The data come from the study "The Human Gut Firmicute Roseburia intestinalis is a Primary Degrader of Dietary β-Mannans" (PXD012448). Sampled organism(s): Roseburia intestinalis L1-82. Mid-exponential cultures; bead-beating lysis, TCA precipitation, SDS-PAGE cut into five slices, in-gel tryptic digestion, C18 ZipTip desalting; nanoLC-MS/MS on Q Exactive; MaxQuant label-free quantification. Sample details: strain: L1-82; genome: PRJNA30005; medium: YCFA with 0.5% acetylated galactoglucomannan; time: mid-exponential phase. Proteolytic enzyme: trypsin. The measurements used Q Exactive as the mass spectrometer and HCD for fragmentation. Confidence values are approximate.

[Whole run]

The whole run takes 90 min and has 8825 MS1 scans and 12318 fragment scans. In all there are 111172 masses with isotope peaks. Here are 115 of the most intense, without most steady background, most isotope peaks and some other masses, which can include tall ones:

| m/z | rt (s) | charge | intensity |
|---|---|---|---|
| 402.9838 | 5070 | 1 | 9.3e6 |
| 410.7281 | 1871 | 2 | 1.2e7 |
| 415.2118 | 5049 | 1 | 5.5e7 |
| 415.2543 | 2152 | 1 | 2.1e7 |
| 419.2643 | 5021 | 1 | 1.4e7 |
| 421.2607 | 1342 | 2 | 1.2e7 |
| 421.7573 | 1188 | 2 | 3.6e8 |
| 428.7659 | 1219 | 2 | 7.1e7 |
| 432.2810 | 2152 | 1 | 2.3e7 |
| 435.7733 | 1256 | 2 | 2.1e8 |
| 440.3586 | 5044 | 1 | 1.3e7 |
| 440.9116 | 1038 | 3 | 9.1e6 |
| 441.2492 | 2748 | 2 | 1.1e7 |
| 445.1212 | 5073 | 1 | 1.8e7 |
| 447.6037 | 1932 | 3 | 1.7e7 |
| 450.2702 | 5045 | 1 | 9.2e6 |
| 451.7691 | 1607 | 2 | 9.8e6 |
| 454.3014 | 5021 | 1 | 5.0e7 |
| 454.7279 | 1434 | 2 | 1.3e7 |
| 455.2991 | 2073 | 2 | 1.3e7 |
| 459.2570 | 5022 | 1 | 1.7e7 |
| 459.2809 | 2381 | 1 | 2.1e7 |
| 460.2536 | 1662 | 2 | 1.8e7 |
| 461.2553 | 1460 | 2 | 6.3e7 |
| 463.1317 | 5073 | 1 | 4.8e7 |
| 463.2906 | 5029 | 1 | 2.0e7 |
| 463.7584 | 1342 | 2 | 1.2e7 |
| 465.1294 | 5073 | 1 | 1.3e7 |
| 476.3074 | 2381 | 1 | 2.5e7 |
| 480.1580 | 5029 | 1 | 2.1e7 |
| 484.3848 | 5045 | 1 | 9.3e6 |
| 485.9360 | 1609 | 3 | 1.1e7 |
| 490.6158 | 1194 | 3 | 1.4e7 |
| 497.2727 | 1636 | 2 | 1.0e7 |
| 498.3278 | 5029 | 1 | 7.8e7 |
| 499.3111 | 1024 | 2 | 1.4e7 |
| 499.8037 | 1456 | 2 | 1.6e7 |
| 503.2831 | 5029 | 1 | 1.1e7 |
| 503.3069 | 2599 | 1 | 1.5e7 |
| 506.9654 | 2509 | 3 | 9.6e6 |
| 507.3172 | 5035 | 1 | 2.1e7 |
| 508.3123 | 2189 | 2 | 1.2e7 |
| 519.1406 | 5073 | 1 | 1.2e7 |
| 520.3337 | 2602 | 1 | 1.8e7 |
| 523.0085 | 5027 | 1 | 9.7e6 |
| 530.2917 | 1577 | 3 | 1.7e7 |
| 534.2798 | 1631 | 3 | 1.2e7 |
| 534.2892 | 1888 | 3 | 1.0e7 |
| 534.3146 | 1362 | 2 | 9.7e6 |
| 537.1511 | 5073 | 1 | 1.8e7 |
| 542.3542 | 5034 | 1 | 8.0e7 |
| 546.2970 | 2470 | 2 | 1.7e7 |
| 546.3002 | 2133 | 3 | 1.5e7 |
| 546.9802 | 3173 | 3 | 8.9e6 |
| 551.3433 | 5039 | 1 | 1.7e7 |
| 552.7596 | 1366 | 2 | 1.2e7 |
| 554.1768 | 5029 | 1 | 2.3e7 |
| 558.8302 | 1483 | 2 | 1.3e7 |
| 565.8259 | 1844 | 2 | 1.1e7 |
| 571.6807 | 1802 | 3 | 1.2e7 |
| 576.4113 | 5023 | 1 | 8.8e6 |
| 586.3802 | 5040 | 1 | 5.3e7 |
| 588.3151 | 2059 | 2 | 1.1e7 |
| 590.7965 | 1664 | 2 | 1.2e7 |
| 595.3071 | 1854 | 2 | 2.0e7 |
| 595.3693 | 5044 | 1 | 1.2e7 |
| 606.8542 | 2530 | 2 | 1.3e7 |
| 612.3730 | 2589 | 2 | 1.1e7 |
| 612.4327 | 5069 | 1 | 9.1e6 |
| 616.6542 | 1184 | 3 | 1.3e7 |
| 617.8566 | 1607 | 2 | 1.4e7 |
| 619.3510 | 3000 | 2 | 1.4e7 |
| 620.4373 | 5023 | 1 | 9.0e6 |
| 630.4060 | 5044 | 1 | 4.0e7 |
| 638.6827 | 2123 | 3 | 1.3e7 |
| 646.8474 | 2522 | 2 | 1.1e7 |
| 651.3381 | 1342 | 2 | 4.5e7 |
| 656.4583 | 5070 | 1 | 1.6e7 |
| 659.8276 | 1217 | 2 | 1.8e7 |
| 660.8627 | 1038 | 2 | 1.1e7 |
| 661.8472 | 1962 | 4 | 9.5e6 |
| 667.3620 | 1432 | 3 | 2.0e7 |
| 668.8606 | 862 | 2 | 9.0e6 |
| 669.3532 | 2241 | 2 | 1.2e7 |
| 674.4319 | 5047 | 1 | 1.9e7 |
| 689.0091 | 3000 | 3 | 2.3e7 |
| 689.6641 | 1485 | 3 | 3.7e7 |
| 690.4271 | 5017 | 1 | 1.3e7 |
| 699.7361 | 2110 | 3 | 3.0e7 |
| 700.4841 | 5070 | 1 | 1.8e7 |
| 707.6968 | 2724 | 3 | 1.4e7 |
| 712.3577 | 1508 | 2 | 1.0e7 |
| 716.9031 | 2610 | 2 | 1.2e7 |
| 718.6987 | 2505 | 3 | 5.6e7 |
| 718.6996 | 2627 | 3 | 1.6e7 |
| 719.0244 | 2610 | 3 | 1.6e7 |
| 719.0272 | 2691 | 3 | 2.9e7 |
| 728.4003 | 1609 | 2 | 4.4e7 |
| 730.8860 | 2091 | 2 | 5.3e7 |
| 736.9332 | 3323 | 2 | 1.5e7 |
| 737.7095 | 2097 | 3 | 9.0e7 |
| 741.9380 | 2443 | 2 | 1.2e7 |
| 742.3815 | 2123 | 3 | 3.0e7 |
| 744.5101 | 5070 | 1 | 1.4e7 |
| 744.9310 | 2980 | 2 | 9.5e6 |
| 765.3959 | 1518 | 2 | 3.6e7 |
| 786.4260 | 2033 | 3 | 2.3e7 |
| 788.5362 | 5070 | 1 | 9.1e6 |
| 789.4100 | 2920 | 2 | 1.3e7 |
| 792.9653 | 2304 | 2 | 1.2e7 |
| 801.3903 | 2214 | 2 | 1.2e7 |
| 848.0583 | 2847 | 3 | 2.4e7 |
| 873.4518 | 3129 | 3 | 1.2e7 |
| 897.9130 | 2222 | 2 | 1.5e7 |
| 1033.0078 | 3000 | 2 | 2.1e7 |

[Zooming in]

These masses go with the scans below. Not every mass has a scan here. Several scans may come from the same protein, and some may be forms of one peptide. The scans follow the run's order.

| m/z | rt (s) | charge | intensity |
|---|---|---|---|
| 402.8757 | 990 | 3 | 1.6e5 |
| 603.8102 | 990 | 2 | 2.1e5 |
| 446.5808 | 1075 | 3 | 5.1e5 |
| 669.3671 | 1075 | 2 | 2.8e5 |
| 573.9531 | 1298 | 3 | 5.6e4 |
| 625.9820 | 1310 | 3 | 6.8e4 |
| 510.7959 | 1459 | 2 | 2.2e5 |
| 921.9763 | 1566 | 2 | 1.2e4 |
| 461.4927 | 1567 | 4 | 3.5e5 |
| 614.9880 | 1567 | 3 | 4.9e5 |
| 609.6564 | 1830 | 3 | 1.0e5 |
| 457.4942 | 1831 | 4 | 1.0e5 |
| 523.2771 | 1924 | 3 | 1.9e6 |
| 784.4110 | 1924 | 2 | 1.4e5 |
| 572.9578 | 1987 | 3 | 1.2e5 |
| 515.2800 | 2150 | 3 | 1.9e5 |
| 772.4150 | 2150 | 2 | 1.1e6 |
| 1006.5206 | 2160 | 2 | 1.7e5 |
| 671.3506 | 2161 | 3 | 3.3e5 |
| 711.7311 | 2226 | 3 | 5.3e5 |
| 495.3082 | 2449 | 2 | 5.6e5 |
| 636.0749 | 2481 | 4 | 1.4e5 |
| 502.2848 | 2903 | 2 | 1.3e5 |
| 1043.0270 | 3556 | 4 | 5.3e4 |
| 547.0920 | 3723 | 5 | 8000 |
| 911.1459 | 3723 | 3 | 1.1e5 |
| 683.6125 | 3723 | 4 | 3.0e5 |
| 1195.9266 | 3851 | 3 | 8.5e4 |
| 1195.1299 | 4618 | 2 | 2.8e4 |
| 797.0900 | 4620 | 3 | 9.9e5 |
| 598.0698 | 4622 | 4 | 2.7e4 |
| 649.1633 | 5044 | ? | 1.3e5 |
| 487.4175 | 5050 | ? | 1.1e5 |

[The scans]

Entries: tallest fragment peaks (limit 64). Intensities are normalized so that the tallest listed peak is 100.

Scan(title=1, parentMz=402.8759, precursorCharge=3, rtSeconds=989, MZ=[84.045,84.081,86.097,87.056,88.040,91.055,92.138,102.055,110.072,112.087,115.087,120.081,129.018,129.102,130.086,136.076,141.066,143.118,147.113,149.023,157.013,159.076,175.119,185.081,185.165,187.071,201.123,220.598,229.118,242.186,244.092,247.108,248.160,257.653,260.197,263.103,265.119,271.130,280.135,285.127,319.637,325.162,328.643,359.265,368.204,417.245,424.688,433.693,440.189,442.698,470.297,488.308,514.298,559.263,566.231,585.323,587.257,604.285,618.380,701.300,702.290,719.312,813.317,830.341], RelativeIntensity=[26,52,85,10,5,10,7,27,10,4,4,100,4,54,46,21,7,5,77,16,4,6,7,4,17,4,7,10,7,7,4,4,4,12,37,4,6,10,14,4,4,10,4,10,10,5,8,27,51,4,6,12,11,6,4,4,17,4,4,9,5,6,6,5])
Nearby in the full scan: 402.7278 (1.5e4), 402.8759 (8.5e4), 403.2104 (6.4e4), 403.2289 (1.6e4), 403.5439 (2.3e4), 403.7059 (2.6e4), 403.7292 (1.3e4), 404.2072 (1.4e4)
Peak identities: 147.113 y1 | 260.197 y2 | 359.265 y3 | 488.308 y4 | 187.071 b2 | 719.312 b6 | 129.102 y1-H2O | 130.086 y1-NH3 | 242.186 y2-H2O | 470.297 y4-H2O | 585.323 y5-NH3 | 325.162 b3-H2O | 440.189 b4-H2O | 220.598 b4-H2O 2+ | 587.257 b5-H2O | 701.300 b6-H2O | 702.290 b6-NH3 | 830.341 b7-H2O | 102.055 a1 | 159.076 a2 | 201.123 internal-EV-CO | 229.118 internal-EV | 244.092 internal-NE | 263.103 internal-DF | 84.045 immonium E-H2O | 84.081 immonium K-NH3 | 86.097 immonium L/I | 87.056 immonium N | 88.040 immonium D | 112.087 immonium R-NH3 | 120.081 immonium F
Interpretation: EGRDFNEVIK
P(correct): 99%
Source protein: Probable transaldolase (fsa, C7GDM0)

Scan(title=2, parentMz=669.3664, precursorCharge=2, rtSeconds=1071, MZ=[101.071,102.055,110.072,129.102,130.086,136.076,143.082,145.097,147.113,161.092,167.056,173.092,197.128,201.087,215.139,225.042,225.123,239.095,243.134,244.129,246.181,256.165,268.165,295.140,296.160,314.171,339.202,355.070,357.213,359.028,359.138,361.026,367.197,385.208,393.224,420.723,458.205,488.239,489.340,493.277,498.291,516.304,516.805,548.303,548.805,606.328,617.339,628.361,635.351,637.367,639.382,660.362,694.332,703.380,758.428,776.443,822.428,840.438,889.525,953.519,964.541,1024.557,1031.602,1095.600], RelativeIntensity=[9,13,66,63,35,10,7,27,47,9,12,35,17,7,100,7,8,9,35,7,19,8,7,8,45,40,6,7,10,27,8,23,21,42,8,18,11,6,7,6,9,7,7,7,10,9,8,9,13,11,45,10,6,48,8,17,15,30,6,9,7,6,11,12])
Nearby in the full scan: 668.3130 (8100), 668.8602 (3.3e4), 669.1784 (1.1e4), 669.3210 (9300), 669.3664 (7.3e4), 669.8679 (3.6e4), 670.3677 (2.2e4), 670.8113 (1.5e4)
Peak identities: 147.113 y1 | 246.181 y2 | 606.328 y5 | 703.380 y6 | 840.438 y7 | 420.723 y7 2+ | 953.519 y8 | 1024.557 y9 | 1095.600 y10 | 548.303 y10 2+ | 243.134 b2 | 314.171 b3 | 385.208 b4 | 498.291 b5 | 635.351 b6 | 129.102 y1-H2O | 130.086 y1-NH3 | 639.382 y6-CH4SO | 776.443 y7-CH4SO | 889.525 y8-CH4SO | 1031.602 y10-CH4SO | 516.304 y10-CH4SO 2+ | 225.123 b2-H2O | 296.160 b3-H2O | 367.197 b4-H2O | 617.339 b6-H2O | 488.239 b9-H2O 2+ | 102.055 a1 | 215.139 a2 | 357.213 a4 | 637.367 p-CH4SO 2+ | 660.362 p-H2O 2+ | 143.082 internal-AA | 256.165 internal-IAA | 359.138 internal-PNM(ox) | 393.224 internal-AAIH | 458.205 internal-PNM(ox)V | 110.072 immonium H | 516.805 y10-CH4SO 2+ isotope
Interpretation: EIAAIHPNM(ox)VVK
P(correct): 99%
Source protein: Probable transaldolase (fsa, C7GDM0)

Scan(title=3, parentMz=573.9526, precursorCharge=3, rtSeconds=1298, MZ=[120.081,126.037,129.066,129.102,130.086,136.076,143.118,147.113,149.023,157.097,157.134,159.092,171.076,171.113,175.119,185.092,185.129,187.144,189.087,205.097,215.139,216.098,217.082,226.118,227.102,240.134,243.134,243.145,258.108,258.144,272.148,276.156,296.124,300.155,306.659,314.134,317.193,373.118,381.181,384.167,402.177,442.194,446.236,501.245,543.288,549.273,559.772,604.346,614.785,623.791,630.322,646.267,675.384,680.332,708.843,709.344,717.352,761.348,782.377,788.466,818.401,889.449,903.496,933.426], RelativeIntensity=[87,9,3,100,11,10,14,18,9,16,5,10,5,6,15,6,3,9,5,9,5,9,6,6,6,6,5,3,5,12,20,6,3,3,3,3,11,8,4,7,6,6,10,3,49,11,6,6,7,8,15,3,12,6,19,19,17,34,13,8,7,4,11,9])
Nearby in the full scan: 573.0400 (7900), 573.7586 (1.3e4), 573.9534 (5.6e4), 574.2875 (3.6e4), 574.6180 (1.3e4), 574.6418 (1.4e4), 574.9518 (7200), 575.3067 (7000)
Peak identities: 147.113 y1 | 276.156 y2 | 549.273 y4 | 761.348 y6 | 381.181 y6 2+ | 889.449 y7 | 623.791 y10 2+ | 680.332 y11 2+ | 708.843 y12 2+ | 782.377 y13 2+ | 157.097 b2 | 717.352 b7 | 130.086 y1-NH3 | 258.144 y2-H2O | 614.785 y10-H2O 2+ | 129.102 a2 | 143.118 internal-GI-CO | 171.113 internal-GI | 205.097 internal-FG | 215.139 internal-IE-CO | 243.134 internal-IE | 243.145 internal-NK | 300.155 internal-GIE | 373.118 internal-PDC(cam) | 120.081 immonium F | 709.344 y12 2+ isotope
Interpretation: GVFGIENNKPDC(cam)IEK
P(correct): 99%
Source protein: Ion-translocating oxidoreductase complex subunit C (rnfC, C7GDH5)
Probable co-eluting peptide: KINTFALDTSSPEAAR/3 at m/z 574.30, with 175.119 y1 | 317.193 y3 | 446.236 y4 | 543.288 y5 | 604.346 b5 | 630.322 y6 | 675.384 b6 | 788.466 b7 | 818.401 y8 | 903.496 b8 | 933.426 y9

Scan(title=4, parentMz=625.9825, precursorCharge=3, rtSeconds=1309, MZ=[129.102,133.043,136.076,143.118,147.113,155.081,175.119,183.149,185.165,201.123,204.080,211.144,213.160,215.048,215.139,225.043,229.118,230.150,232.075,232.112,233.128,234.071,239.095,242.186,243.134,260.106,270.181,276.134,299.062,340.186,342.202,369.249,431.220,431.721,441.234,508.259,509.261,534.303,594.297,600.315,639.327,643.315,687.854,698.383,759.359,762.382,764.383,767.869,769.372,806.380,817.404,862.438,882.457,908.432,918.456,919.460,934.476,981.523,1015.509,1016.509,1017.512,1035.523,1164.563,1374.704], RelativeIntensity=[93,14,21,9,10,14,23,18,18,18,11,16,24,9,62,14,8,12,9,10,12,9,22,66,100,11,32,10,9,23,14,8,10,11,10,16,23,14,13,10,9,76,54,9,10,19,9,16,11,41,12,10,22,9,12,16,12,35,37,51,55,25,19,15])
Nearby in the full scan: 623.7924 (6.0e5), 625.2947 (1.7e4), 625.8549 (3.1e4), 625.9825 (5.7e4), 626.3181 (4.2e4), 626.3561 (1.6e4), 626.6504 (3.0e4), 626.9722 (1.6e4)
Peak identities: 175.119 y1 | 643.315 y6 | 806.380 y7 | 934.476 y8 | 1035.523 y9 | 1164.563 y10 | 639.327 y11 2+ | 1374.704 y12 | 687.854 y12 2+ | 767.869 y13 2+ | 817.404 y14 2+ | 243.134 b2 | 342.202 b3 | 1017.512 y9-H2O | 509.261 y9-H2O 2+ | 759.359 y13-NH3 2+ | 215.139 a2 | 183.149 internal-PL-CO | 201.123 internal-EV-CO | 211.144 internal-PL | 229.118 internal-EV | 230.150 internal-TK | 232.112 internal-VC(cam)-CO | 260.106 internal-VC(cam) | 340.186 internal-PLE | 441.234 internal-PLET | 133.043 immonium C(cam) | 136.076 immonium Y
Interpretation: IEVC(cam)PLETKYPQGGER
P(correct): 99%
Source protein: Ion-translocating oxidoreductase complex subunit C (rnfC, C7GDH5)

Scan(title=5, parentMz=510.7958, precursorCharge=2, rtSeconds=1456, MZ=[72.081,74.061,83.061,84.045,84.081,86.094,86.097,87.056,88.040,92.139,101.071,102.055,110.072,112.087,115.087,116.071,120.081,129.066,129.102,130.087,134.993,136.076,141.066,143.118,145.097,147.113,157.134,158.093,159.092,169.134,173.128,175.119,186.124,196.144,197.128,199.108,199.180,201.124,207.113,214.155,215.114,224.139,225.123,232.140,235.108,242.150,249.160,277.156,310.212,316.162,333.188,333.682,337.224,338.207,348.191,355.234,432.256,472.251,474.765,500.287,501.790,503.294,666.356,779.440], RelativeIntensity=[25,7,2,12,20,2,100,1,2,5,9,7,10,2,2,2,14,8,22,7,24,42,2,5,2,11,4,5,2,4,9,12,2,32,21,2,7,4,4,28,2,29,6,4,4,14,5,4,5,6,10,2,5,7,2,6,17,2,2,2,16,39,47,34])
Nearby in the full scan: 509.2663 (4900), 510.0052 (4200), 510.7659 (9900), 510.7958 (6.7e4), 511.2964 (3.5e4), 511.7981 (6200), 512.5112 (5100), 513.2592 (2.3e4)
Peak identities: 175.119 y1 | 232.140 y2 | 333.188 y3 | 432.256 y4 | 503.294 y5 | 666.356 y6 | 333.682 y6 2+ | 779.440 y7 | 242.150 b2 | 355.234 b3 | 158.093 y1-NH3 | 215.114 y2-NH3 | 316.162 y3-NH3 | 224.139 b2-H2O | 225.123 b2-NH3 | 337.224 b3-H2O | 338.207 b3-NH3 | 500.287 b4-H2O | 101.071 a1 | 214.155 a2 | 501.790 p-H2O 2+ | 173.128 internal-VT-CO | 201.124 internal-VT | 207.113 internal-YA-CO | 235.108 internal-YA | 249.160 internal-IY-CO | 277.156 internal-IY | 348.191 internal-IYA | 72.081 immonium V | 74.061 immonium T | 84.045 immonium Q-NH3 | 86.097 immonium L/I | 112.087 immonium R-NH3 | 136.076 immonium Y
Interpretation: QLIYAVTGR
P(correct): 99%
Source protein: Ion-translocating oxidoreductase complex subunit C (rnfC, C7GDH5)

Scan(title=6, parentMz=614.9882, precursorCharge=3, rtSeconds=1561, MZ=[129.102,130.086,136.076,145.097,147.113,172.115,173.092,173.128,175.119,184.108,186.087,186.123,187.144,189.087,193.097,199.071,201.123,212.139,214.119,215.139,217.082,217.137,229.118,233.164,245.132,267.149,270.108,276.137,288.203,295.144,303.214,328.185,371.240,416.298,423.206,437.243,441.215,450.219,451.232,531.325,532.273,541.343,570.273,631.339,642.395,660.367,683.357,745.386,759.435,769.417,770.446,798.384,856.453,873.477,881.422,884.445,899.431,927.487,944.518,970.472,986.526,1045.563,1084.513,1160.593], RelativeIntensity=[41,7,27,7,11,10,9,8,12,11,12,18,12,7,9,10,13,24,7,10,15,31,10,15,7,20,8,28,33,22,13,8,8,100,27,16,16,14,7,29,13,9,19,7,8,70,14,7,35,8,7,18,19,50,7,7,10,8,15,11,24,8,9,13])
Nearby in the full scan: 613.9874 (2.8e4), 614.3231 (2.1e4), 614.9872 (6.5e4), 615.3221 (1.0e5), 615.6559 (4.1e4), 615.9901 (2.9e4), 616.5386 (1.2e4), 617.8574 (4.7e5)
Peak identities: 147.113 y1 | 303.214 y2 | 416.298 y3 | 531.325 y4 | 660.367 y5 | 759.435 y6 | 873.477 y7 | 437.243 y7 2+ | 944.518 y8 | 1045.563 y9 | 1160.593 y10 | 276.137 b2 | 423.206 b3 | 570.273 b4 | 683.357 b5 | 798.384 b6 | 899.431 b7 | 450.219 b7 2+ | 970.472 b8 | 1084.513 b9 | 129.102 y1-H2O | 130.086 y1-NH3 | 856.453 y7-NH3 | 927.487 y8-NH3 | 212.139 b2-CH4SO | 881.422 b7-H2O | 441.215 b7-H2O 2+ | 145.097 internal-TA-CO | 173.092 internal-TA | 186.087 internal-AN | 186.123 internal-NV-CO | 189.087 internal-DT-CO | 199.071 internal-DT-H2O | 201.123 internal-ID-CO | 214.119 internal-NV | 217.082 internal-DT | 229.118 internal-ID | 267.149 internal-FF-CO | 295.144 internal-FF
Interpretation: M(ox)KFFIDTANVEDIRK
P(correct): 99%
Source protein: Probable transaldolase (fsa, C7GDM0)

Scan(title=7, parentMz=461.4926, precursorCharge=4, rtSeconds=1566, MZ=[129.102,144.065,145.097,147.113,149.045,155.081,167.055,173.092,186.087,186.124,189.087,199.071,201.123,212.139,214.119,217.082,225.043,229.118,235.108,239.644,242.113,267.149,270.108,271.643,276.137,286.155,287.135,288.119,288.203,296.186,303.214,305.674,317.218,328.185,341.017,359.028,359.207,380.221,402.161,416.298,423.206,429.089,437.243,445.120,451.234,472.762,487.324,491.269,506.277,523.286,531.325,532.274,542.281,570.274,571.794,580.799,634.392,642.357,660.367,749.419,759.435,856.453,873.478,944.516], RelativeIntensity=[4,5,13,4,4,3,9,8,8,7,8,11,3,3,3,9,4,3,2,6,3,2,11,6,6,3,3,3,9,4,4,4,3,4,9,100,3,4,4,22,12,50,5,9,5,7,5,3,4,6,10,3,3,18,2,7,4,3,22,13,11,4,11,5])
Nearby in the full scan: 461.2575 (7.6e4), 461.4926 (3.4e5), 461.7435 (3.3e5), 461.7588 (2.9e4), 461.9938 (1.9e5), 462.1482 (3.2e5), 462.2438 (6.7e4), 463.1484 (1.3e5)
Same neutral mass as scan 6, in a different charge state and at about the same time. The peaks in common include that scan's y2, y3, y4, y5, y6, y7, y7 2+ and y8.
Peak identities: 147.113 y1 | 303.214 y2 | 416.298 y3 | 531.325 y4 | 660.367 y5 | 759.435 y6 | 380.221 y6 2+ | 873.478 y7 | 437.243 y7 2+ | 944.516 y8 | 472.762 y8 2+ | 523.286 y9 2+ | 580.799 y10 2+ | 276.137 b2 | 423.206 b3 | 570.274 b4 | 129.102 y1-H2O | 642.357 y5-H2O | 856.453 y7-NH3 | 571.794 y10-H2O 2+ | 212.139 b2-CH4SO | 359.207 b3-CH4SO | 506.277 b4-CH4SO | 542.281 a4 | 270.108 internal-DTA-H2O | 287.135 internal-TAN | 288.119 internal-DTA | 402.161 internal-DTAN
Interpretation: M(ox)KFFIDTANVEDIRK
P(correct): 99%
Source protein: Probable transaldolase (fsa, C7GDM0)

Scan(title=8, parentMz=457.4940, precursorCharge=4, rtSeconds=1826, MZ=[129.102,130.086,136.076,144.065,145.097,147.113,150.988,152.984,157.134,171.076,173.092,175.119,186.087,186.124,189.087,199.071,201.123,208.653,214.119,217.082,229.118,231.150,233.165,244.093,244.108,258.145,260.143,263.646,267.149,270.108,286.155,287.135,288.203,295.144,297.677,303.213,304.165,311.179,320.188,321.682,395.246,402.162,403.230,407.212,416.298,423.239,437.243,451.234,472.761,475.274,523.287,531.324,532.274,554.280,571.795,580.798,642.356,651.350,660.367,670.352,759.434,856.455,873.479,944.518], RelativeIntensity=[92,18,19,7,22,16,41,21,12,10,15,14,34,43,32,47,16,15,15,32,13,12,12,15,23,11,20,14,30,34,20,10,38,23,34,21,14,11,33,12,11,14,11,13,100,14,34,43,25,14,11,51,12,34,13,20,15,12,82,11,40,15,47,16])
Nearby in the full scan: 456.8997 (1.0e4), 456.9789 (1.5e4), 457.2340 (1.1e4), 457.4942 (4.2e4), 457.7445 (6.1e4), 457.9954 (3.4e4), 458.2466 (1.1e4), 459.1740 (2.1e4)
Relative to scan 7, this peptide measures about 15.99 Da lighter. Recurring here: that scan's y5, y6, y7, y7 2+, y8, y8 2+, y9 2+ and y10 2+. Moved by the same mass: scan 7's b2 to 260.143, b3 to 407.212, b4 to 554.280.
Peak identities: 147.113 y1 | 303.213 y2 | 416.298 y3 | 208.653 y3 2+ | 531.324 y4 | 660.367 y5 | 759.434 y6 | 873.479 y7 | 437.243 y7 2+ | 944.518 y8 | 472.761 y8 2+ | 523.287 y9 2+ | 580.798 y10 2+ | 260.143 b2 | 407.212 b3 | 554.280 b4 | 129.102 y1-H2O | 130.086 y1-NH3 | 642.356 y5-H2O | 321.682 y5-H2O 2+ | 856.455 y7-NH3 | 571.795 y10-H2O 2+ | 287.135 internal-TAN | 402.162 internal-DTAN | 423.239 internal-KFF
Interpretation: MKFFIDTANVEDIRK
P(correct): 99%
Source protein: Probable transaldolase (fsa, C7GDM0)

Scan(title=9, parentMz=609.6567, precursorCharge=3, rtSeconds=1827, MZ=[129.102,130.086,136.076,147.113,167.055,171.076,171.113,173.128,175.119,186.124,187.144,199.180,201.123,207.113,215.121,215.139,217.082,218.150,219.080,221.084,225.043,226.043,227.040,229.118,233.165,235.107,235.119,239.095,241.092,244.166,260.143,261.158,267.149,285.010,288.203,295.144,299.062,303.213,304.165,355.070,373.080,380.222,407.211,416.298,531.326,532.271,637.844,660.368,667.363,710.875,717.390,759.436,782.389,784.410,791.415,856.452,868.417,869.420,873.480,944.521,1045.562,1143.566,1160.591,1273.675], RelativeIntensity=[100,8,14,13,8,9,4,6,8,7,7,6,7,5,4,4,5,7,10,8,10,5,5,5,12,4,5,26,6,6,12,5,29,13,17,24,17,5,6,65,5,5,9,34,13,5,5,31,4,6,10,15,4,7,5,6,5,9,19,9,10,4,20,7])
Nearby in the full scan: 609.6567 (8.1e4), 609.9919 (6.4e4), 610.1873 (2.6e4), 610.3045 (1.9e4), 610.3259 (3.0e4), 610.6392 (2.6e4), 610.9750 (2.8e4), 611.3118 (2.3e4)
The same neutral mass as scan 8, at another charge and at about the same time. Shared peaks include that scan's y1, y2, y3, y4, y5, y6, y7 and y8.
Peak identities: 147.113 y1 | 303.213 y2 | 416.298 y3 | 531.326 y4 | 660.368 y5 | 759.436 y6 | 380.222 y6 2+ | 873.480 y7 | 944.521 y8 | 1045.562 y9 | 1160.591 y10 | 1273.675 y11 | 710.875 y12 2+ | 784.410 y13 2+ | 260.143 b2 | 407.211 b3 | 667.363 b5 | 782.389 b6 | 129.102 y1-H2O | 130.086 y1-NH3 | 856.452 y7-NH3 | 1143.566 y10-NH3
Interpretation: MKFFIDTANVEDIRK
P(correct): 99%
Source protein: Probable transaldolase (fsa, C7GDM0)

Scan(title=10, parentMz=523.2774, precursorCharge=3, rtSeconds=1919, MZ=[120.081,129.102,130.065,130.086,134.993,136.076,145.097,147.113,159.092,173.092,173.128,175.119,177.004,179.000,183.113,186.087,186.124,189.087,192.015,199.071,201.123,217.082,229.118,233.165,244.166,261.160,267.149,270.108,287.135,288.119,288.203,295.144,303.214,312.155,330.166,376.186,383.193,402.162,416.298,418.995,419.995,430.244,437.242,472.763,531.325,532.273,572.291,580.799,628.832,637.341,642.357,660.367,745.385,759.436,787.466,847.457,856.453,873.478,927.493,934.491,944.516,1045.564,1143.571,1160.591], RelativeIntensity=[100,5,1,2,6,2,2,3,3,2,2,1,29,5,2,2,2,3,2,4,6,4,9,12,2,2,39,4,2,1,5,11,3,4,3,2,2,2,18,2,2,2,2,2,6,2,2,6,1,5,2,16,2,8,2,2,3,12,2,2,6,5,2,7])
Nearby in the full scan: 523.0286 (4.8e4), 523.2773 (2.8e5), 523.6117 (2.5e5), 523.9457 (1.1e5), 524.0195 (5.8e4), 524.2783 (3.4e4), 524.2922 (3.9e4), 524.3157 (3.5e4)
Compared with scan 8, this peptide measures about 259.14 Da lighter. The peaks in common include scan 8's y4, y5, y6, y7, y7 2+, y8, y8 2+ and y10 2+. Moved by the same mass: scan 8's b4 to 295.144 (b2 here).
Peak identities: 147.113 y1 | 303.214 y2 | 416.298 y3 | 531.325 y4 | 660.367 y5 | 759.436 y6 | 873.478 y7 | 437.242 y7 2+ | 944.516 y8 | 472.763 y8 2+ | 1045.564 y9 | 1160.591 y10 | 580.799 y10 2+ | 637.341 y11 2+ | 295.144 b2 | 129.102 y1-H2O | 130.086 y1-NH3 | 642.357 y5-H2O | 856.453 y7-NH3 | 927.493 y8-NH3 | 1143.571 y10-NH3 | 572.291 y10-NH3 2+ | 628.832 y11-NH3 2+ | 267.149 a2 | 145.097 internal-TA-CO | 173.092 internal-TA | 186.087 internal-AN | 189.087 internal-DT-CO | 199.071 internal-DT-H2O | 201.123 internal-ID-CO | 217.082 internal-DT | 229.118 internal-ID | 233.165 internal-FI-CO | 261.160 internal-FI | 270.108 internal-DTA-H2O | 287.135 internal-TAN | 288.119 internal-DTA | 312.155 internal-IDT-H2O | 330.166 internal-IDT | 376.186 internal-FID | 402.162 internal-DTAN | 120.081 immonium F
Interpretation: FFIDTANVEDIRK
P(correct): 99%
Source protein: Probable transaldolase (fsa, C7GDM0)

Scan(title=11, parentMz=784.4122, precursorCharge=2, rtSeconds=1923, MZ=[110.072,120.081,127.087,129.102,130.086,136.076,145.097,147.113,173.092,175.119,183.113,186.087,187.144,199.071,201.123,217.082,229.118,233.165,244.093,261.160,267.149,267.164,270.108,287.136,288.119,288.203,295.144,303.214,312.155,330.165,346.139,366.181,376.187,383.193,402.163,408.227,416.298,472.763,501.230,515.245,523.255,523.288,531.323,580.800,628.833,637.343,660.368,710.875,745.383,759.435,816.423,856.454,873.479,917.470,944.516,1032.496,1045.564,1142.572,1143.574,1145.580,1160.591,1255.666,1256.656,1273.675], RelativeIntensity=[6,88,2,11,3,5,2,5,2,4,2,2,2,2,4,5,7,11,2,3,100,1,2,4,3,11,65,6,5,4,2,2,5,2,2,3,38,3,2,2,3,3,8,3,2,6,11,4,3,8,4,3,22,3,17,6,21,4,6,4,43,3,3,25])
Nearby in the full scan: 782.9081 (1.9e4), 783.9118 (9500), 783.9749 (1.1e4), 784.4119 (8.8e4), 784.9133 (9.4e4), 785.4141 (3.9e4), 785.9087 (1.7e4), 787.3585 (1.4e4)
Same neutral mass as scan 10, in a different charge state and at about the same time. Shared peaks include that scan's y6, y7, y8, y8 2+, y9, y10, y10 2+ and y11 2+.
Peak identities: 147.113 y1 | 303.214 y2 | 416.298 y3 | 531.323 y4 | 660.368 y5 | 759.435 y6 | 873.479 y7 | 944.516 y8 | 472.763 y8 2+ | 1045.564 y9 | 523.288 y9 2+ | 1160.591 y10 | 580.800 y10 2+ | 1273.675 y11 | 637.343 y11 2+ | 710.875 y12 2+ | 295.144 b2 | 408.227 b3 | 523.255 b4 | 129.102 y1-H2O | 130.086 y1-NH3 | 856.454 y7-NH3 | 1142.572 y10-H2O | 1143.574 y10-NH3 | 1255.666 y11-H2O | 1256.656 y11-NH3 | 628.833 y11-NH3 2+ | 267.149 a2 | 145.097 internal-TA-CO | 173.092 internal-TA | 186.087 internal-AN | 199.071 internal-DT-H2O | 201.123 internal-ID-CO | 217.082 internal-DT | 229.118 internal-ID | 233.165 internal-FI-CO | 261.160 internal-FI | 270.108 internal-DTA-H2O | 287.136 internal-TAN | 288.119 internal-DTA | 312.155 internal-IDT-H2O | 330.165 internal-IDT | 376.187 internal-FID | 402.163 internal-DTAN | 120.081 immonium F
Interpretation: FFIDTANVEDIRK
P(correct): 99%
Source protein: Probable transaldolase (fsa, C7GDM0)

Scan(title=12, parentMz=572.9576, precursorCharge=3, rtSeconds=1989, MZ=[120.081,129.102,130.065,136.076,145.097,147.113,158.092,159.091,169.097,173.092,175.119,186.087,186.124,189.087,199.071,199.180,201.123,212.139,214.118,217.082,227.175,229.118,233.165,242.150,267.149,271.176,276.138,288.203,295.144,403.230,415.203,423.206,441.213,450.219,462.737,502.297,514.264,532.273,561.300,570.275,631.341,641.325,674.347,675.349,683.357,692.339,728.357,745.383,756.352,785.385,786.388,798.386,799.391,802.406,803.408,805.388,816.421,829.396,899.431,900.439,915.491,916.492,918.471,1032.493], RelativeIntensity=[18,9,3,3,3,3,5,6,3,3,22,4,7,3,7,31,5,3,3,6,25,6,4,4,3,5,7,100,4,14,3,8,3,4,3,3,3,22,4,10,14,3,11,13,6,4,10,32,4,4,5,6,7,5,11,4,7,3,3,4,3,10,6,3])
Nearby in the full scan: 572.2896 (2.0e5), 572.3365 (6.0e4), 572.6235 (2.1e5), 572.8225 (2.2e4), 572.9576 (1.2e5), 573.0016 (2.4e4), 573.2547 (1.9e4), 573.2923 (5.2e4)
Peak identities: 175.119 y1 | 288.203 y2 | 403.230 y3 | 532.273 y4 | 631.341 y5 | 745.383 y6 | 816.421 y7 | 1032.493 y9 | 276.138 b2 | 423.206 b3 | 570.275 b4 | 683.357 b5 | 798.386 b6 | 899.431 b7 | 450.219 b7 2+ | 158.092 y1-NH3 | 271.176 y2-NH3 | 514.264 y4-H2O | 728.357 y6-NH3 | 799.391 y7-NH3 | 900.439 y8-NH3 | 212.139 b2-CH4SO | 441.213 b7-H2O 2+ | 145.097 internal-TA-CO | 173.092 internal-TA | 186.087 internal-AN | 186.124 internal-NV-CO | 189.087 internal-DT-CO | 199.071 internal-DT-H2O | 201.123 internal-ID-CO | 214.118 internal-NV | 217.082 internal-DT | 229.118 internal-ID | 267.149 internal-FF-CO | 295.144 internal-FF | 120.081 immonium F
Interpretation: M(ox)KFFIDTANVEDIR selected as M+2
P(correct): 99%
Source protein: Probable transaldolase (fsa, C7GDM0)

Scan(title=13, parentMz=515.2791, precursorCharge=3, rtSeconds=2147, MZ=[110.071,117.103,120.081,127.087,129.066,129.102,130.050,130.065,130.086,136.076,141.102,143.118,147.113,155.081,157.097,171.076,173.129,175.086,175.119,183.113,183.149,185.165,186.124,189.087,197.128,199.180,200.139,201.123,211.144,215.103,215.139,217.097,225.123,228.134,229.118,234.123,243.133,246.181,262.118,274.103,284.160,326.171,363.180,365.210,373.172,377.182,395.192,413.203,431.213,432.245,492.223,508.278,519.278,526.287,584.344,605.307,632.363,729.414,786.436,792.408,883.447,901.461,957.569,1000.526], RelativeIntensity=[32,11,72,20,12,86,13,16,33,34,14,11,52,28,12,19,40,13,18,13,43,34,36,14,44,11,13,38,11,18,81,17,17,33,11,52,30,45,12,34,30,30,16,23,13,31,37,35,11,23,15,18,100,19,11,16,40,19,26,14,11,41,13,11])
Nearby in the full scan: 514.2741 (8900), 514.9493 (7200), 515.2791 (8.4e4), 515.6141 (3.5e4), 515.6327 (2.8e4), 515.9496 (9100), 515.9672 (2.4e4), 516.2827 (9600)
Peak identities: 147.113 y1 | 246.181 y2 | 432.245 y4 | 519.278 y5 | 632.363 y6 | 729.414 y7 | 365.210 y7 2+ | 786.436 y8 | 901.461 y9 | 1000.526 y10 | 243.133 b2 | 431.213 b4 | 129.102 y1-H2O | 130.086 y1-NH3 | 883.447 y9-H2O | 225.123 b2-H2O | 326.171 b3-H2O | 413.203 b4-H2O | 526.287 b5-H2O | 215.139 a2 | 274.103 internal-SGE | 373.172 internal-SGEV
Interpretation: EITSIVDGPISGEVK
P(correct): 99%
Source protein: Probable transaldolase (fsa, C7GDM0)

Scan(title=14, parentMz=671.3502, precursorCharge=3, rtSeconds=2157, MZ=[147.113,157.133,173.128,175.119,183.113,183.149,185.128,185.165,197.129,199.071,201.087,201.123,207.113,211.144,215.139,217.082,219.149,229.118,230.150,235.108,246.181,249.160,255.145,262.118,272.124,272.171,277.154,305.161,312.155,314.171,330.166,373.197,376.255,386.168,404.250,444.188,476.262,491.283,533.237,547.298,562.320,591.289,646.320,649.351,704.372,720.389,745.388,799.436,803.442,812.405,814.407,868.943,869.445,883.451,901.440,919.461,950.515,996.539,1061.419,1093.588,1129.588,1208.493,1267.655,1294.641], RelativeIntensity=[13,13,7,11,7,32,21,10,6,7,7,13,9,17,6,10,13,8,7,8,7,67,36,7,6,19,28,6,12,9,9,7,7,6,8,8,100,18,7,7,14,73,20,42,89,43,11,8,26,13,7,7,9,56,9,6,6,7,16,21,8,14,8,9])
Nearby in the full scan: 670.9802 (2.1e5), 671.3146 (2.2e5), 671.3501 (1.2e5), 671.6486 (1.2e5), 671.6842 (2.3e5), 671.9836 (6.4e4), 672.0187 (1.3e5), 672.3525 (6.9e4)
Peak identities: 147.113 y1 | 246.181 y2 | 404.250 y4 | 491.283 y5 | 562.320 y6 | 649.351 y7 | 720.389 y8 | 883.451 y9 | 996.539 y10 | 1093.588 y11 | 547.298 y11 2+ | 1267.655 y13 | 185.128 b2 | 314.171 b3 | 646.320 b7 | 745.388 b8 | 919.461 b10 | 1129.588 b12 | 901.440 b10-H2O | 157.133 a2 | 262.118 internal-GGF | 272.124 internal-AEA
Interpretation: IAEAGGFVSSPIYASASGTVK
P(correct): 99%
Source protein: Ion-translocating oxidoreductase complex subunit C (rnfC, C7GDH5)

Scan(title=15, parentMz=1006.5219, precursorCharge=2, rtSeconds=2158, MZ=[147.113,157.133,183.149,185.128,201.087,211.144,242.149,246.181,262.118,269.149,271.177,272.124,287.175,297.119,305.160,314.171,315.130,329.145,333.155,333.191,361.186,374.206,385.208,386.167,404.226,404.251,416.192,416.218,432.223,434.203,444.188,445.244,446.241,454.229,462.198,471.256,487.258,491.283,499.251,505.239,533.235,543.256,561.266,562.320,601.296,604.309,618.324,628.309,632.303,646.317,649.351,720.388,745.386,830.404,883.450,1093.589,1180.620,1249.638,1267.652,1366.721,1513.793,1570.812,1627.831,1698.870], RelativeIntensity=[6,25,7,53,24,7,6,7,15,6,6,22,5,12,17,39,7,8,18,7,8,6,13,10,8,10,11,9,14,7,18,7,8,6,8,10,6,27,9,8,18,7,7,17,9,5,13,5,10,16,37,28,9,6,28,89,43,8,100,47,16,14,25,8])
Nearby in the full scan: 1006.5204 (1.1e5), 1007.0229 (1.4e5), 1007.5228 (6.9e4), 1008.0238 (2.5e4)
Same neutral mass as scan 14, in a different charge state and at about the same time. Shared peaks include that scan's y4, y5, y6, y7, y8, y9, y11 and y13.
Peak identities: 147.113 y1 | 246.181 y2 | 404.251 y4 | 491.283 y5 | 562.320 y6 | 649.351 y7 | 720.388 y8 | 883.450 y9 | 1093.589 y11 | 1180.620 y12 | 1267.652 y13 | 1366.721 y14 | 1513.793 y15 | 1570.812 y16 | 1627.831 y17 | 1698.870 y18 | 185.128 b2 | 314.171 b3 | 385.208 b4 | 499.251 b6 | 646.317 b7 | 745.386 b8 | 1249.638 y13-H2O | 628.309 b7-H2O | 157.133 a2 | 471.256 a6 | 618.324 a7 | 183.149 internal-PI-CO | 201.087 internal-AE | 211.144 internal-PI | 262.118 internal-GGF | 272.124 internal-AEA | 315.130 internal-EAGG | 329.145 internal-AEAG | 333.155 internal-AGGF | 361.186 internal-GGFV | 374.206 internal-PIY | 445.244 internal-PIYA
Interpretation: IAEAGGFVSSPIYASASGTVK
P(correct): 99%
Source protein: Ion-translocating oxidoreductase complex subunit C (rnfC, C7GDH5)

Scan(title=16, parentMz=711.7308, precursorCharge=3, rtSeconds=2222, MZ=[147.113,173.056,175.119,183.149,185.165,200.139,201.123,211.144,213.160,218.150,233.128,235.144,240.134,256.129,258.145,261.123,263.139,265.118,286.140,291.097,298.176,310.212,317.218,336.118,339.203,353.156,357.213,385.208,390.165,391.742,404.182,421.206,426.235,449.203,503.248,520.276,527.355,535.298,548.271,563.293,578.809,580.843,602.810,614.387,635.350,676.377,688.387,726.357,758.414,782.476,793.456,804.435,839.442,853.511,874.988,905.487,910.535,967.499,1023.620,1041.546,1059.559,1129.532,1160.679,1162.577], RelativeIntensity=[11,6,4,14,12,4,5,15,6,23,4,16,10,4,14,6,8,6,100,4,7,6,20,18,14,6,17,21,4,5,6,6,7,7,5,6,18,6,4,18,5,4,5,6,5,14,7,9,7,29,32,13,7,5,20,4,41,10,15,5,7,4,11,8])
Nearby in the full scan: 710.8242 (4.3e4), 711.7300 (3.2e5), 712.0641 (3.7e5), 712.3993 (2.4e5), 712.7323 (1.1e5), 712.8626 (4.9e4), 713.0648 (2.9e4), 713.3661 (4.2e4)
Peak identities: 147.113 y1 | 218.150 y2 | 317.218 y3 | 527.355 y5 | 614.387 y6 | 782.476 y8 | 391.742 y8 2+ | 853.511 y9 | 910.535 y10 | 1023.620 y11 | 1160.679 y12 | 580.843 y12 2+ | 688.387 y14 2+ | 793.456 y16 2+ | 874.988 y17 2+ | 173.056 b2 | 286.140 b3 | 385.208 b4 | 548.271 b5 | 758.414 b7 | 200.139 y2-H2O | 201.123 y2-NH3 | 258.145 a3 | 357.213 a4 | 520.276 a5 | 183.149 internal-PL-CO | 185.165 internal-LV-CO | 211.144 internal-PL | 213.160 internal-LV | 233.128 internal-YP-CO | 235.144 internal-VY-CO | 240.134 internal-APA | 256.129 internal-PAS | 261.123 internal-YP | 263.139 internal-VY | 298.176 internal-PLS | 310.212 internal-PIV | 339.203 internal-IGAP | 353.156 internal-SQH | 426.235 internal-PLSQ | 563.293 internal-PLSQH | 676.377 internal-PLSQHI
Interpretation: GDLVYPLSQHIGAPASPIVAK
P(correct): 99%
Source protein: Ion-translocating oxidoreductase complex subunit C (rnfC, C7GDH5)

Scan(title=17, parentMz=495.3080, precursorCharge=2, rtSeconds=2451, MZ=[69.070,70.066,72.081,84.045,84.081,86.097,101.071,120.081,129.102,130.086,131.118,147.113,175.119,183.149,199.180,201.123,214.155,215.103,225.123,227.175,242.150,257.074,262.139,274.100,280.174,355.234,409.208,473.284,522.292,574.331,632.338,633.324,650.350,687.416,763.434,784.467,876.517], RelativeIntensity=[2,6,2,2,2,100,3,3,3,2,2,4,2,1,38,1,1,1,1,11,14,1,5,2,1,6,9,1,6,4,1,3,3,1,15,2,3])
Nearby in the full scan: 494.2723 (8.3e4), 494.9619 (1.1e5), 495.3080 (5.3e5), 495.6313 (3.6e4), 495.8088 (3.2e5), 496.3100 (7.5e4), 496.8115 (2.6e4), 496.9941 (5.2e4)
Peak identities: 147.113 y1 | 262.139 y2 | 409.208 y3 | 522.292 y4 | 650.350 y5 | 763.434 y6 | 876.517 y7 | 227.175 b2 | 129.102 y1-H2O | 130.086 y1-NH3 | 632.338 y5-H2O | 633.324 y5-NH3 | 199.180 a2 | 214.155 internal-LQ-CO | 242.150 internal-LQ | 355.234 internal-ILQ | 84.045 immonium Q-NH3 | 84.081 immonium K-NH3 | 86.097 immonium L/I | 101.071 immonium Q | 120.081 immonium F
Interpretation: IILQIFDK
P(correct): 99%
Source protein: Ion-translocating oxidoreductase complex subunit C (rnfC, C7GDH5)
Probable co-eluting peptide: LLGSLQSPITNLAR/3 at m/z 494.96, with 175.119 y1 | 473.284 y4 | 574.331 y5 | 687.416 y6 | 784.467 y7

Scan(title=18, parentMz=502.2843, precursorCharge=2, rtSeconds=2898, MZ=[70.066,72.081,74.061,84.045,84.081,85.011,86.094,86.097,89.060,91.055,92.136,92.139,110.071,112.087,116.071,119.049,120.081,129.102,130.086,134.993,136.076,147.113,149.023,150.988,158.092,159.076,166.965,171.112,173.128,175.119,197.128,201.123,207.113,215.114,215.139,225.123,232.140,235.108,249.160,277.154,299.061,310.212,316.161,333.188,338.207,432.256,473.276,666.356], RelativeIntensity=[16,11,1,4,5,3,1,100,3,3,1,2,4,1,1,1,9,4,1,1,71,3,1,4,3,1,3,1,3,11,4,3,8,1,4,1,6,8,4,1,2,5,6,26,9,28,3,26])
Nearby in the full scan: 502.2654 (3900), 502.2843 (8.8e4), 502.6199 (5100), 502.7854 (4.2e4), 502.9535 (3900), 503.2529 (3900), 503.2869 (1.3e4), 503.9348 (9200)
Compared with scan 5, the neutral mass is about 17.02 Da lighter. Shared peaks include that scan's y1, y2, y3, y4 and y6. Shifted by that mass: scan 5's b2 to 225.123, b3 to 338.207.
Peak identities: 175.119 y1 | 232.140 y2 | 333.188 y3 | 432.256 y4 | 666.356 y6 | 225.123 b2 | 338.207 b3 | 158.092 y1-NH3 | 215.114 y2-NH3 | 316.161 y3-NH3 | 207.113 b2-H2O | 84.045 a1 | 197.128 a2 | 310.212 a3 | 159.076 internal-TG | 171.112 internal-AV | 173.128 internal-VT-CO | 201.123 internal-VT | 235.108 internal-YA | 249.160 internal-IY-CO | 277.154 internal-IY | 72.081 immonium V | 74.061 immonium T | 86.097 immonium L/I | 112.087 immonium R-NH3 | 136.076 immonium Y
Interpretation: (pyro)-QLIYAVTGR
P(correct): 99%
Source protein: Ion-translocating oxidoreductase complex subunit C (rnfC, C7GDH5)

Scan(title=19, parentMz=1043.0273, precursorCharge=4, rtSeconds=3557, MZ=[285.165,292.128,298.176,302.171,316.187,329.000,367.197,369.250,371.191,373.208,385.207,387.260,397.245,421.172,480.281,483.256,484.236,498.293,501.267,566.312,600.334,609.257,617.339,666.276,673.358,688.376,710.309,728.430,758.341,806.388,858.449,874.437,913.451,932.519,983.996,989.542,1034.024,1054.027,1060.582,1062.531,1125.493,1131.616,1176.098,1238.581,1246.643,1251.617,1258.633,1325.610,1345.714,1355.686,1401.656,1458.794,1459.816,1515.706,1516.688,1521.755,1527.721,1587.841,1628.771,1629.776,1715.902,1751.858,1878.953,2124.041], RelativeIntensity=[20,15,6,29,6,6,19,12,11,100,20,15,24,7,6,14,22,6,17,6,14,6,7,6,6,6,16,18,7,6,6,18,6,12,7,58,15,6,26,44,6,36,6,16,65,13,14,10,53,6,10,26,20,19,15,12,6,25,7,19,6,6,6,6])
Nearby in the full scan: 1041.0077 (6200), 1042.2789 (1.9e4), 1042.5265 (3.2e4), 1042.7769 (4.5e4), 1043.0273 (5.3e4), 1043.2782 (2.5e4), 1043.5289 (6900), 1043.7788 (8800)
Peak identities: 373.208 y3 | 501.267 y4 | 600.334 y5 | 728.430 y6 | 932.519 y8 | 989.542 y9 | 1060.582 y10 | 1131.616 y11 | 566.312 y11 2+ | 1246.643 y12 | 1345.714 y13 | 673.358 y13 2+ | 1458.794 y14 | 1587.841 y15 | 1715.902 y16 | 1878.953 y17 | 1034.024 y19 2+ | 1062.531 y20 2+ | 1176.098 y22 2+ | 1521.755 y28 2+ | 302.171 b3 | 858.449 b9 | 483.256 y4-H2O | 484.236 y4-NH3 | 1054.027 y20-NH3 2+ | 397.245 b4-H2O | 498.293 b5-H2O | 292.128 internal-YQ | 298.176 internal-TIT-H2O | 316.187 internal-TIT | 371.191 internal-QEL | 421.172 internal-YQE
Interpretation: ISTITGDAVEHPGNFLYNIGTSYQELVDAAGGFKVQPEK selected as M+3
P(correct): 90%
Could also be: ISTITGDAVEHPGN(deam)FLYNIGTSYQELVDAAGGFKVQPEK selected as M+2, 5%
Either deamidation, or the instrument picked a heavier isotope.
Source protein: Ion-translocating oxidoreductase complex subunit C (rnfC, C7GDH5)

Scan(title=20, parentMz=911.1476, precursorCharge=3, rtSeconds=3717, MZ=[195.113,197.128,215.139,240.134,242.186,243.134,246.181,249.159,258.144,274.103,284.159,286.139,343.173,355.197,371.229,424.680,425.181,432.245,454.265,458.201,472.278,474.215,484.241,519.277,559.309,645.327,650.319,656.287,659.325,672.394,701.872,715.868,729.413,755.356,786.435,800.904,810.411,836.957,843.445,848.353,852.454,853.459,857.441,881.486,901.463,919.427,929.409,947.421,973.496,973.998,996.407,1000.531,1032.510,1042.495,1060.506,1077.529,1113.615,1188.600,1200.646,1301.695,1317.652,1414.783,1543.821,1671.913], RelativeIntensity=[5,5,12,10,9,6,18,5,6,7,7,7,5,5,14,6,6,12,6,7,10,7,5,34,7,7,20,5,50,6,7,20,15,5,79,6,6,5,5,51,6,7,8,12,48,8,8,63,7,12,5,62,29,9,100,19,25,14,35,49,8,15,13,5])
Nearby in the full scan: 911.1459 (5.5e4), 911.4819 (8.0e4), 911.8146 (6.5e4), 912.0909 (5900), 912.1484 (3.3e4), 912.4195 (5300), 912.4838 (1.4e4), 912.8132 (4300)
Relative to scan 13, this peptide measures about 1187.61 Da heavier. The peaks in common include that scan's y2, y4, y5, y7, y8, y9 and y10.
Peak identities: 246.181 y2 | 432.245 y4 | 519.277 y5 | 729.413 y7 | 786.435 y8 | 901.463 y9 | 1000.531 y10 | 1113.615 y11 | 1200.646 y12 | 1301.695 y13 | 1414.783 y14 | 1543.821 y15 | 1671.913 y16 | 343.173 b3 | 458.201 b4 | 848.353 b7 | 424.680 b7 2+ | 947.421 b8 | 474.215 b8 2+ | 1060.506 b9 | 1188.600 b10 | 1317.652 b11 | 659.325 b11 2+ | 715.868 b12 2+ | 973.496 b17 2+ | 929.409 b8-H2O | 1042.495 b9-H2O | 650.319 b11-H2O 2+ | 800.904 b14-H2O 2+ | 857.441 b15-H2O 2+ | 919.427 a8 | 1032.510 a9 | 197.128 internal-IT-H2O | 215.139 internal-IT | 240.134 internal-KE-H2O | 242.186 internal-IK | 243.134 internal-EI | 258.144 internal-KE | 274.103 internal-SGE | 286.139 internal-GEV | 355.197 internal-GPIS | 371.229 internal-IKE | 472.278 internal-KEIT | 484.241 internal-PISGE | 425.181 b7 2+ isotope | 973.998 b17 2+ isotope
Interpretation: EGRDFNEVIKEITSIVDGPISGEVK
P(correct): 99%
Source protein: Probable transaldolase (fsa, C7GDM0)

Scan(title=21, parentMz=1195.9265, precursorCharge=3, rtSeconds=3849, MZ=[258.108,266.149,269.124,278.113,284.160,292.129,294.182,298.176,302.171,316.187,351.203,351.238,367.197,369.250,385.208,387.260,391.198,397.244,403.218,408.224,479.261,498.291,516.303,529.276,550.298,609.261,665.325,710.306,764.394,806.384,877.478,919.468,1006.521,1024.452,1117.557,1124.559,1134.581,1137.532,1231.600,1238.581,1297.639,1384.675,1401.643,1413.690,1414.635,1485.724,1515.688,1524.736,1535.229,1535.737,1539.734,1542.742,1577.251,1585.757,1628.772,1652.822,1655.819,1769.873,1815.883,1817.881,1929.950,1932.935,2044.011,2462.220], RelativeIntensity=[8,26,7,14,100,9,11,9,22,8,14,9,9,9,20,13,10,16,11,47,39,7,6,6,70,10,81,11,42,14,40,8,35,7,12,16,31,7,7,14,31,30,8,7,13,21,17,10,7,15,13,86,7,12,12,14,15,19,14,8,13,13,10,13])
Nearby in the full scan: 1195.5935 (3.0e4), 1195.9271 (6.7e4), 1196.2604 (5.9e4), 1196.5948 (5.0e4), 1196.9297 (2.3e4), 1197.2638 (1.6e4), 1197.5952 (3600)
Peak identities: 294.182 y2 | 351.203 y3 | 408.224 y4 | 479.261 y5 | 550.298 y6 | 665.325 y7 | 764.394 y8 | 877.478 y9 | 1006.521 y10 | 1134.581 y11 | 1297.639 y12 | 1384.675 y13 | 1485.724 y14 | 1542.742 y15 | 1655.819 y16 | 1769.873 y17 | 1932.935 y18 | 1413.690 y26 2+ | 1535.229 y29 2+ | 1585.757 y30 2+ | 302.171 b3 | 516.303 b5 | 1124.559 b11 | 1539.734 b15 | 1652.822 b16 | 1815.883 b17 | 1929.950 b18 | 391.198 y4-NH3 | 1117.557 y11-NH3 | 1524.736 y15-H2O | 1577.251 y30-NH3 2+ | 284.160 b3-H2O | 397.244 b4-H2O | 498.291 b5-H2O | 258.108 internal-QE | 269.124 internal-PGN | 278.113 internal-YN | 292.129 internal-YQ | 298.176 internal-TIT-H2O | 316.187 internal-TIT | 403.218 internal-STIT | 529.276 internal-PGNFL | 1535.737 y29 2+ isotope
Interpretation: ISTITGDAVEHPGNFLYNIGTSYQELVDAAGGFK selected as M+1
P(correct): 99%
Source protein: Ion-translocating oxidoreductase complex subunit C (rnfC, C7GDH5)

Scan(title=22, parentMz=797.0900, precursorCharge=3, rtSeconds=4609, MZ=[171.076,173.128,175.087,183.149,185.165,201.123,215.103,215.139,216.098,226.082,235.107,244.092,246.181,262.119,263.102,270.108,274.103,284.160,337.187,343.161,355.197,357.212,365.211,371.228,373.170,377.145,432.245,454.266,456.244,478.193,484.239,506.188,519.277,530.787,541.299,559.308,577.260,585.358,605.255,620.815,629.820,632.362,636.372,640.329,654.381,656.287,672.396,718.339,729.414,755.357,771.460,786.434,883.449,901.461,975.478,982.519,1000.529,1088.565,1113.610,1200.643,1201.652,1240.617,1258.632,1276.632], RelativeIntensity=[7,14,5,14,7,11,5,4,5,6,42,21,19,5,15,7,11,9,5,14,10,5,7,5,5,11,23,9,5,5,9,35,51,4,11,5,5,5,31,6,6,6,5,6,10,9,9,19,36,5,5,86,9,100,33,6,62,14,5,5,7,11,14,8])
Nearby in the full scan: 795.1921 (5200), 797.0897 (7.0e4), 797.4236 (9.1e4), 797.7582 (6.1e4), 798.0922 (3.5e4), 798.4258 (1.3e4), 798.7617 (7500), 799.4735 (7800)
Against scan 20, the neutral mass is about 342.17 Da lighter. Shared peaks include scan 20's y4, y5, y7, y8, y9, y10, y11 and y12. Shifted by that mass: that scan's b7 to 506.188 (b4 here), b8 to 605.255 (b5 here), b9 to 718.339 (b6 here), b11 to 975.478 (b8 here).
Peak identities: 246.181 y2 | 432.245 y4 | 519.277 y5 | 632.362 y6 | 729.414 y7 | 365.211 y7 2+ | 786.434 y8 | 901.461 y9 | 1000.529 y10 | 1113.610 y11 | 1200.643 y12 | 263.102 b2 | 377.145 b3 | 506.188 b4 | 605.255 b5 | 718.339 b6 | 975.478 b8 | 1088.565 b9 | 1276.632 b11 | 357.212 y3-H2O | 883.449 y9-H2O | 982.519 y10-H2O | 1258.632 b11-H2O | 629.820 b11-H2O 2+ | 235.107 a2 | 478.193 a4 | 577.260 a5 | 173.128 internal-SI-CO | 201.123 internal-SI | 215.103 internal-VD | 215.139 internal-IT | 216.098 internal-NE-CO | 226.082 internal-NE-H2O | 244.092 internal-NE | 262.119 internal-FN | 270.108 internal-DGP | 274.103 internal-SGE | 343.161 internal-NEV | 355.197 internal-GPIS | 371.228 internal-IKE | 373.170 internal-SGEV | 456.244 internal-NEVI | 484.239 internal-PISGE | 1201.652 y12 isotope
Interpretation: DFNEVIKEITSIVDGPISGEVK
P(correct): 99%
Source protein: Probable transaldolase (fsa, C7GDM0)

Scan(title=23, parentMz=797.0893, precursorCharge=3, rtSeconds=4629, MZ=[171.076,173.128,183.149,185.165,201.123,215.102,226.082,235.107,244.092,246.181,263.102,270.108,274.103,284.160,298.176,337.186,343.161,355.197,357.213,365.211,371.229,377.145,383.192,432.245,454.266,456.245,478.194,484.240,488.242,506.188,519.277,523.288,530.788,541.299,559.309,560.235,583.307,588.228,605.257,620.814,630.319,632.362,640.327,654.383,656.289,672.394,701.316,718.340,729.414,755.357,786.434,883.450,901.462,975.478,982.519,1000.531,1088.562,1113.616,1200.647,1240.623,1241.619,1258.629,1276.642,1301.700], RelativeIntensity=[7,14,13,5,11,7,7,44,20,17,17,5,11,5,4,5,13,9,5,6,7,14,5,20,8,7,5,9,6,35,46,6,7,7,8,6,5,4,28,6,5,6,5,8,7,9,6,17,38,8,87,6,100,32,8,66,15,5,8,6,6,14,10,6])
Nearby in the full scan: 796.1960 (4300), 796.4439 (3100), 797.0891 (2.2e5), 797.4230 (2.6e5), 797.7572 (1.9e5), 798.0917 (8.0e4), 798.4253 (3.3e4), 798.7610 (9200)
Same precursor as scan 22 and at about the same time. Shared peaks include that scan's y6, y7, y7 2+, y8, y9, y10, y11 and y12.
Peak identities: 246.181 y2 | 432.245 y4 | 519.277 y5 | 632.362 y6 | 729.414 y7 | 365.211 y7 2+ | 786.434 y8 | 901.462 y9 | 1000.531 y10 | 1113.616 y11 | 1200.647 y12 | 1301.700 y13 | 263.102 b2 | 377.145 b3 | 506.188 b4 | 605.257 b5 | 718.340 b6 | 975.478 b8 | 488.242 b8 2+ | 1088.562 b9 | 1276.642 b11 | 357.213 y3-H2O | 883.450 y9-H2O | 982.519 y10-H2O | 588.228 b5-NH3 | 701.316 b6-NH3 | 1258.629 b11-H2O | 235.107 a2 | 478.194 a4 | 173.128 internal-SI-CO | 201.123 internal-SI | 215.102 internal-VD | 226.082 internal-NE-H2O | 244.092 internal-NE | 270.108 internal-DGP | 274.103 internal-SGE | 298.176 internal-PIS | 343.161 internal-NEV | 355.197 internal-GPIS | 371.229 internal-IKE | 383.192 internal-DGPI | 456.245 internal-NEVI | 484.240 internal-PISGE | 583.307 internal-PISGEV
Interpretation: DFNEVIKEITSIVDGPISGEVK
P(correct): 99%
Source protein: Probable transaldolase (fsa, C7GDM0)

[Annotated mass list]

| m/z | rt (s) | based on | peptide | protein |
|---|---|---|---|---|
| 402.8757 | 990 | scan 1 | EGRDFNEVIK | fsa |
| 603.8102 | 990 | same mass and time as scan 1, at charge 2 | EGRDFNEVIK | fsa |
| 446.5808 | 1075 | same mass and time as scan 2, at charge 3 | EIAAIHPNM(ox)VVK | fsa |
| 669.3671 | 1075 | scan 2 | EIAAIHPNM(ox)VVK | fsa |
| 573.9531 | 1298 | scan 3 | GVFGIENNKPDC(cam)IEK | rnfC |
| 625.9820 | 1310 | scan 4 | IEVC(cam)PLETKYPQGGER | rnfC |
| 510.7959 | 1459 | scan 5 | QLIYAVTGR | rnfC |
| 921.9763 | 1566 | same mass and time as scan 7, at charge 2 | M(ox)KFFIDTANVEDIRK | fsa |
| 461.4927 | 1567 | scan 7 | M(ox)KFFIDTANVEDIRK | fsa |
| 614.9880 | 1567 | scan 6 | M(ox)KFFIDTANVEDIRK | fsa |
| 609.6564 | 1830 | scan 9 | MKFFIDTANVEDIRK | fsa |
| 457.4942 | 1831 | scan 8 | MKFFIDTANVEDIRK | fsa |
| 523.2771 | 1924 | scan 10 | FFIDTANVEDIRK | fsa |
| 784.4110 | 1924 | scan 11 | FFIDTANVEDIRK | fsa |
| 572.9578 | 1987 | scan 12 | M(ox)KFFIDTANVEDIR selected as M+2 | fsa |
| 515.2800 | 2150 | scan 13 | EITSIVDGPISGEVK | fsa |
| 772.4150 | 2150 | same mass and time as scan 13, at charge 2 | EITSIVDGPISGEVK | fsa |
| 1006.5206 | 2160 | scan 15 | IAEAGGFVSSPIYASASGTVK | rnfC |
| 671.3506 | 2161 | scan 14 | IAEAGGFVSSPIYASASGTVK | rnfC |
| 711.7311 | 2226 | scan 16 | GDLVYPLSQHIGAPASPIVAK | rnfC |
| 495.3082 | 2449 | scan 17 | IILQIFDK | rnfC |
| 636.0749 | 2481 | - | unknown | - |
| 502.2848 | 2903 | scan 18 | (pyro)-QLIYAVTGR | rnfC |
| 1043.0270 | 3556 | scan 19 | ISTITGDAVEHPGNFLYNIGTSYQELVDAAGGFKVQPEK selected as M+3 | rnfC |
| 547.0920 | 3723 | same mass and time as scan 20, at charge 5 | EGRDFNEVIKEITSIVDGPISGEVK | fsa |
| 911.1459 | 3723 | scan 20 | EGRDFNEVIKEITSIVDGPISGEVK | fsa |
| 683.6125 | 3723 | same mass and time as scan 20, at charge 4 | EGRDFNEVIKEITSIVDGPISGEVK | fsa |
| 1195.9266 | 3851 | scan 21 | ISTITGDAVEHPGNFLYNIGTSYQELVDAAGGFK selected as M+1 | rnfC |
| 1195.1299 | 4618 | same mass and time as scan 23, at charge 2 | DFNEVIKEITSIVDGPISGEVK | fsa |
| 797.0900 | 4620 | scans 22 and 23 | DFNEVIKEITSIVDGPISGEVK | fsa |
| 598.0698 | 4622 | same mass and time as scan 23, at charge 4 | DFNEVIKEITSIVDGPISGEVK | fsa |
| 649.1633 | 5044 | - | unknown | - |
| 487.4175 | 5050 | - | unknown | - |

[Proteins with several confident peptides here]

- Scans 1, 2, 6, 7, 8, 9, 10, 11, 12, 13, 20, 22 and 23: 8 peptides of Probable transaldolase (fsa, C7GDM0). These scans cover residues 1-15, 35-59 and 74-85 of its 217 residues.
- Scans 3, 4, 5, 14, 15, 16, 17, 18, 19 and 21: 8 peptides of Ion-translocating oxidoreductase complex subunit C (rnfC, C7GDH5). These scans cover residues 31-51, 61-81, 189-196, 199-213, 224-248 and 286-324 of its 441 residues.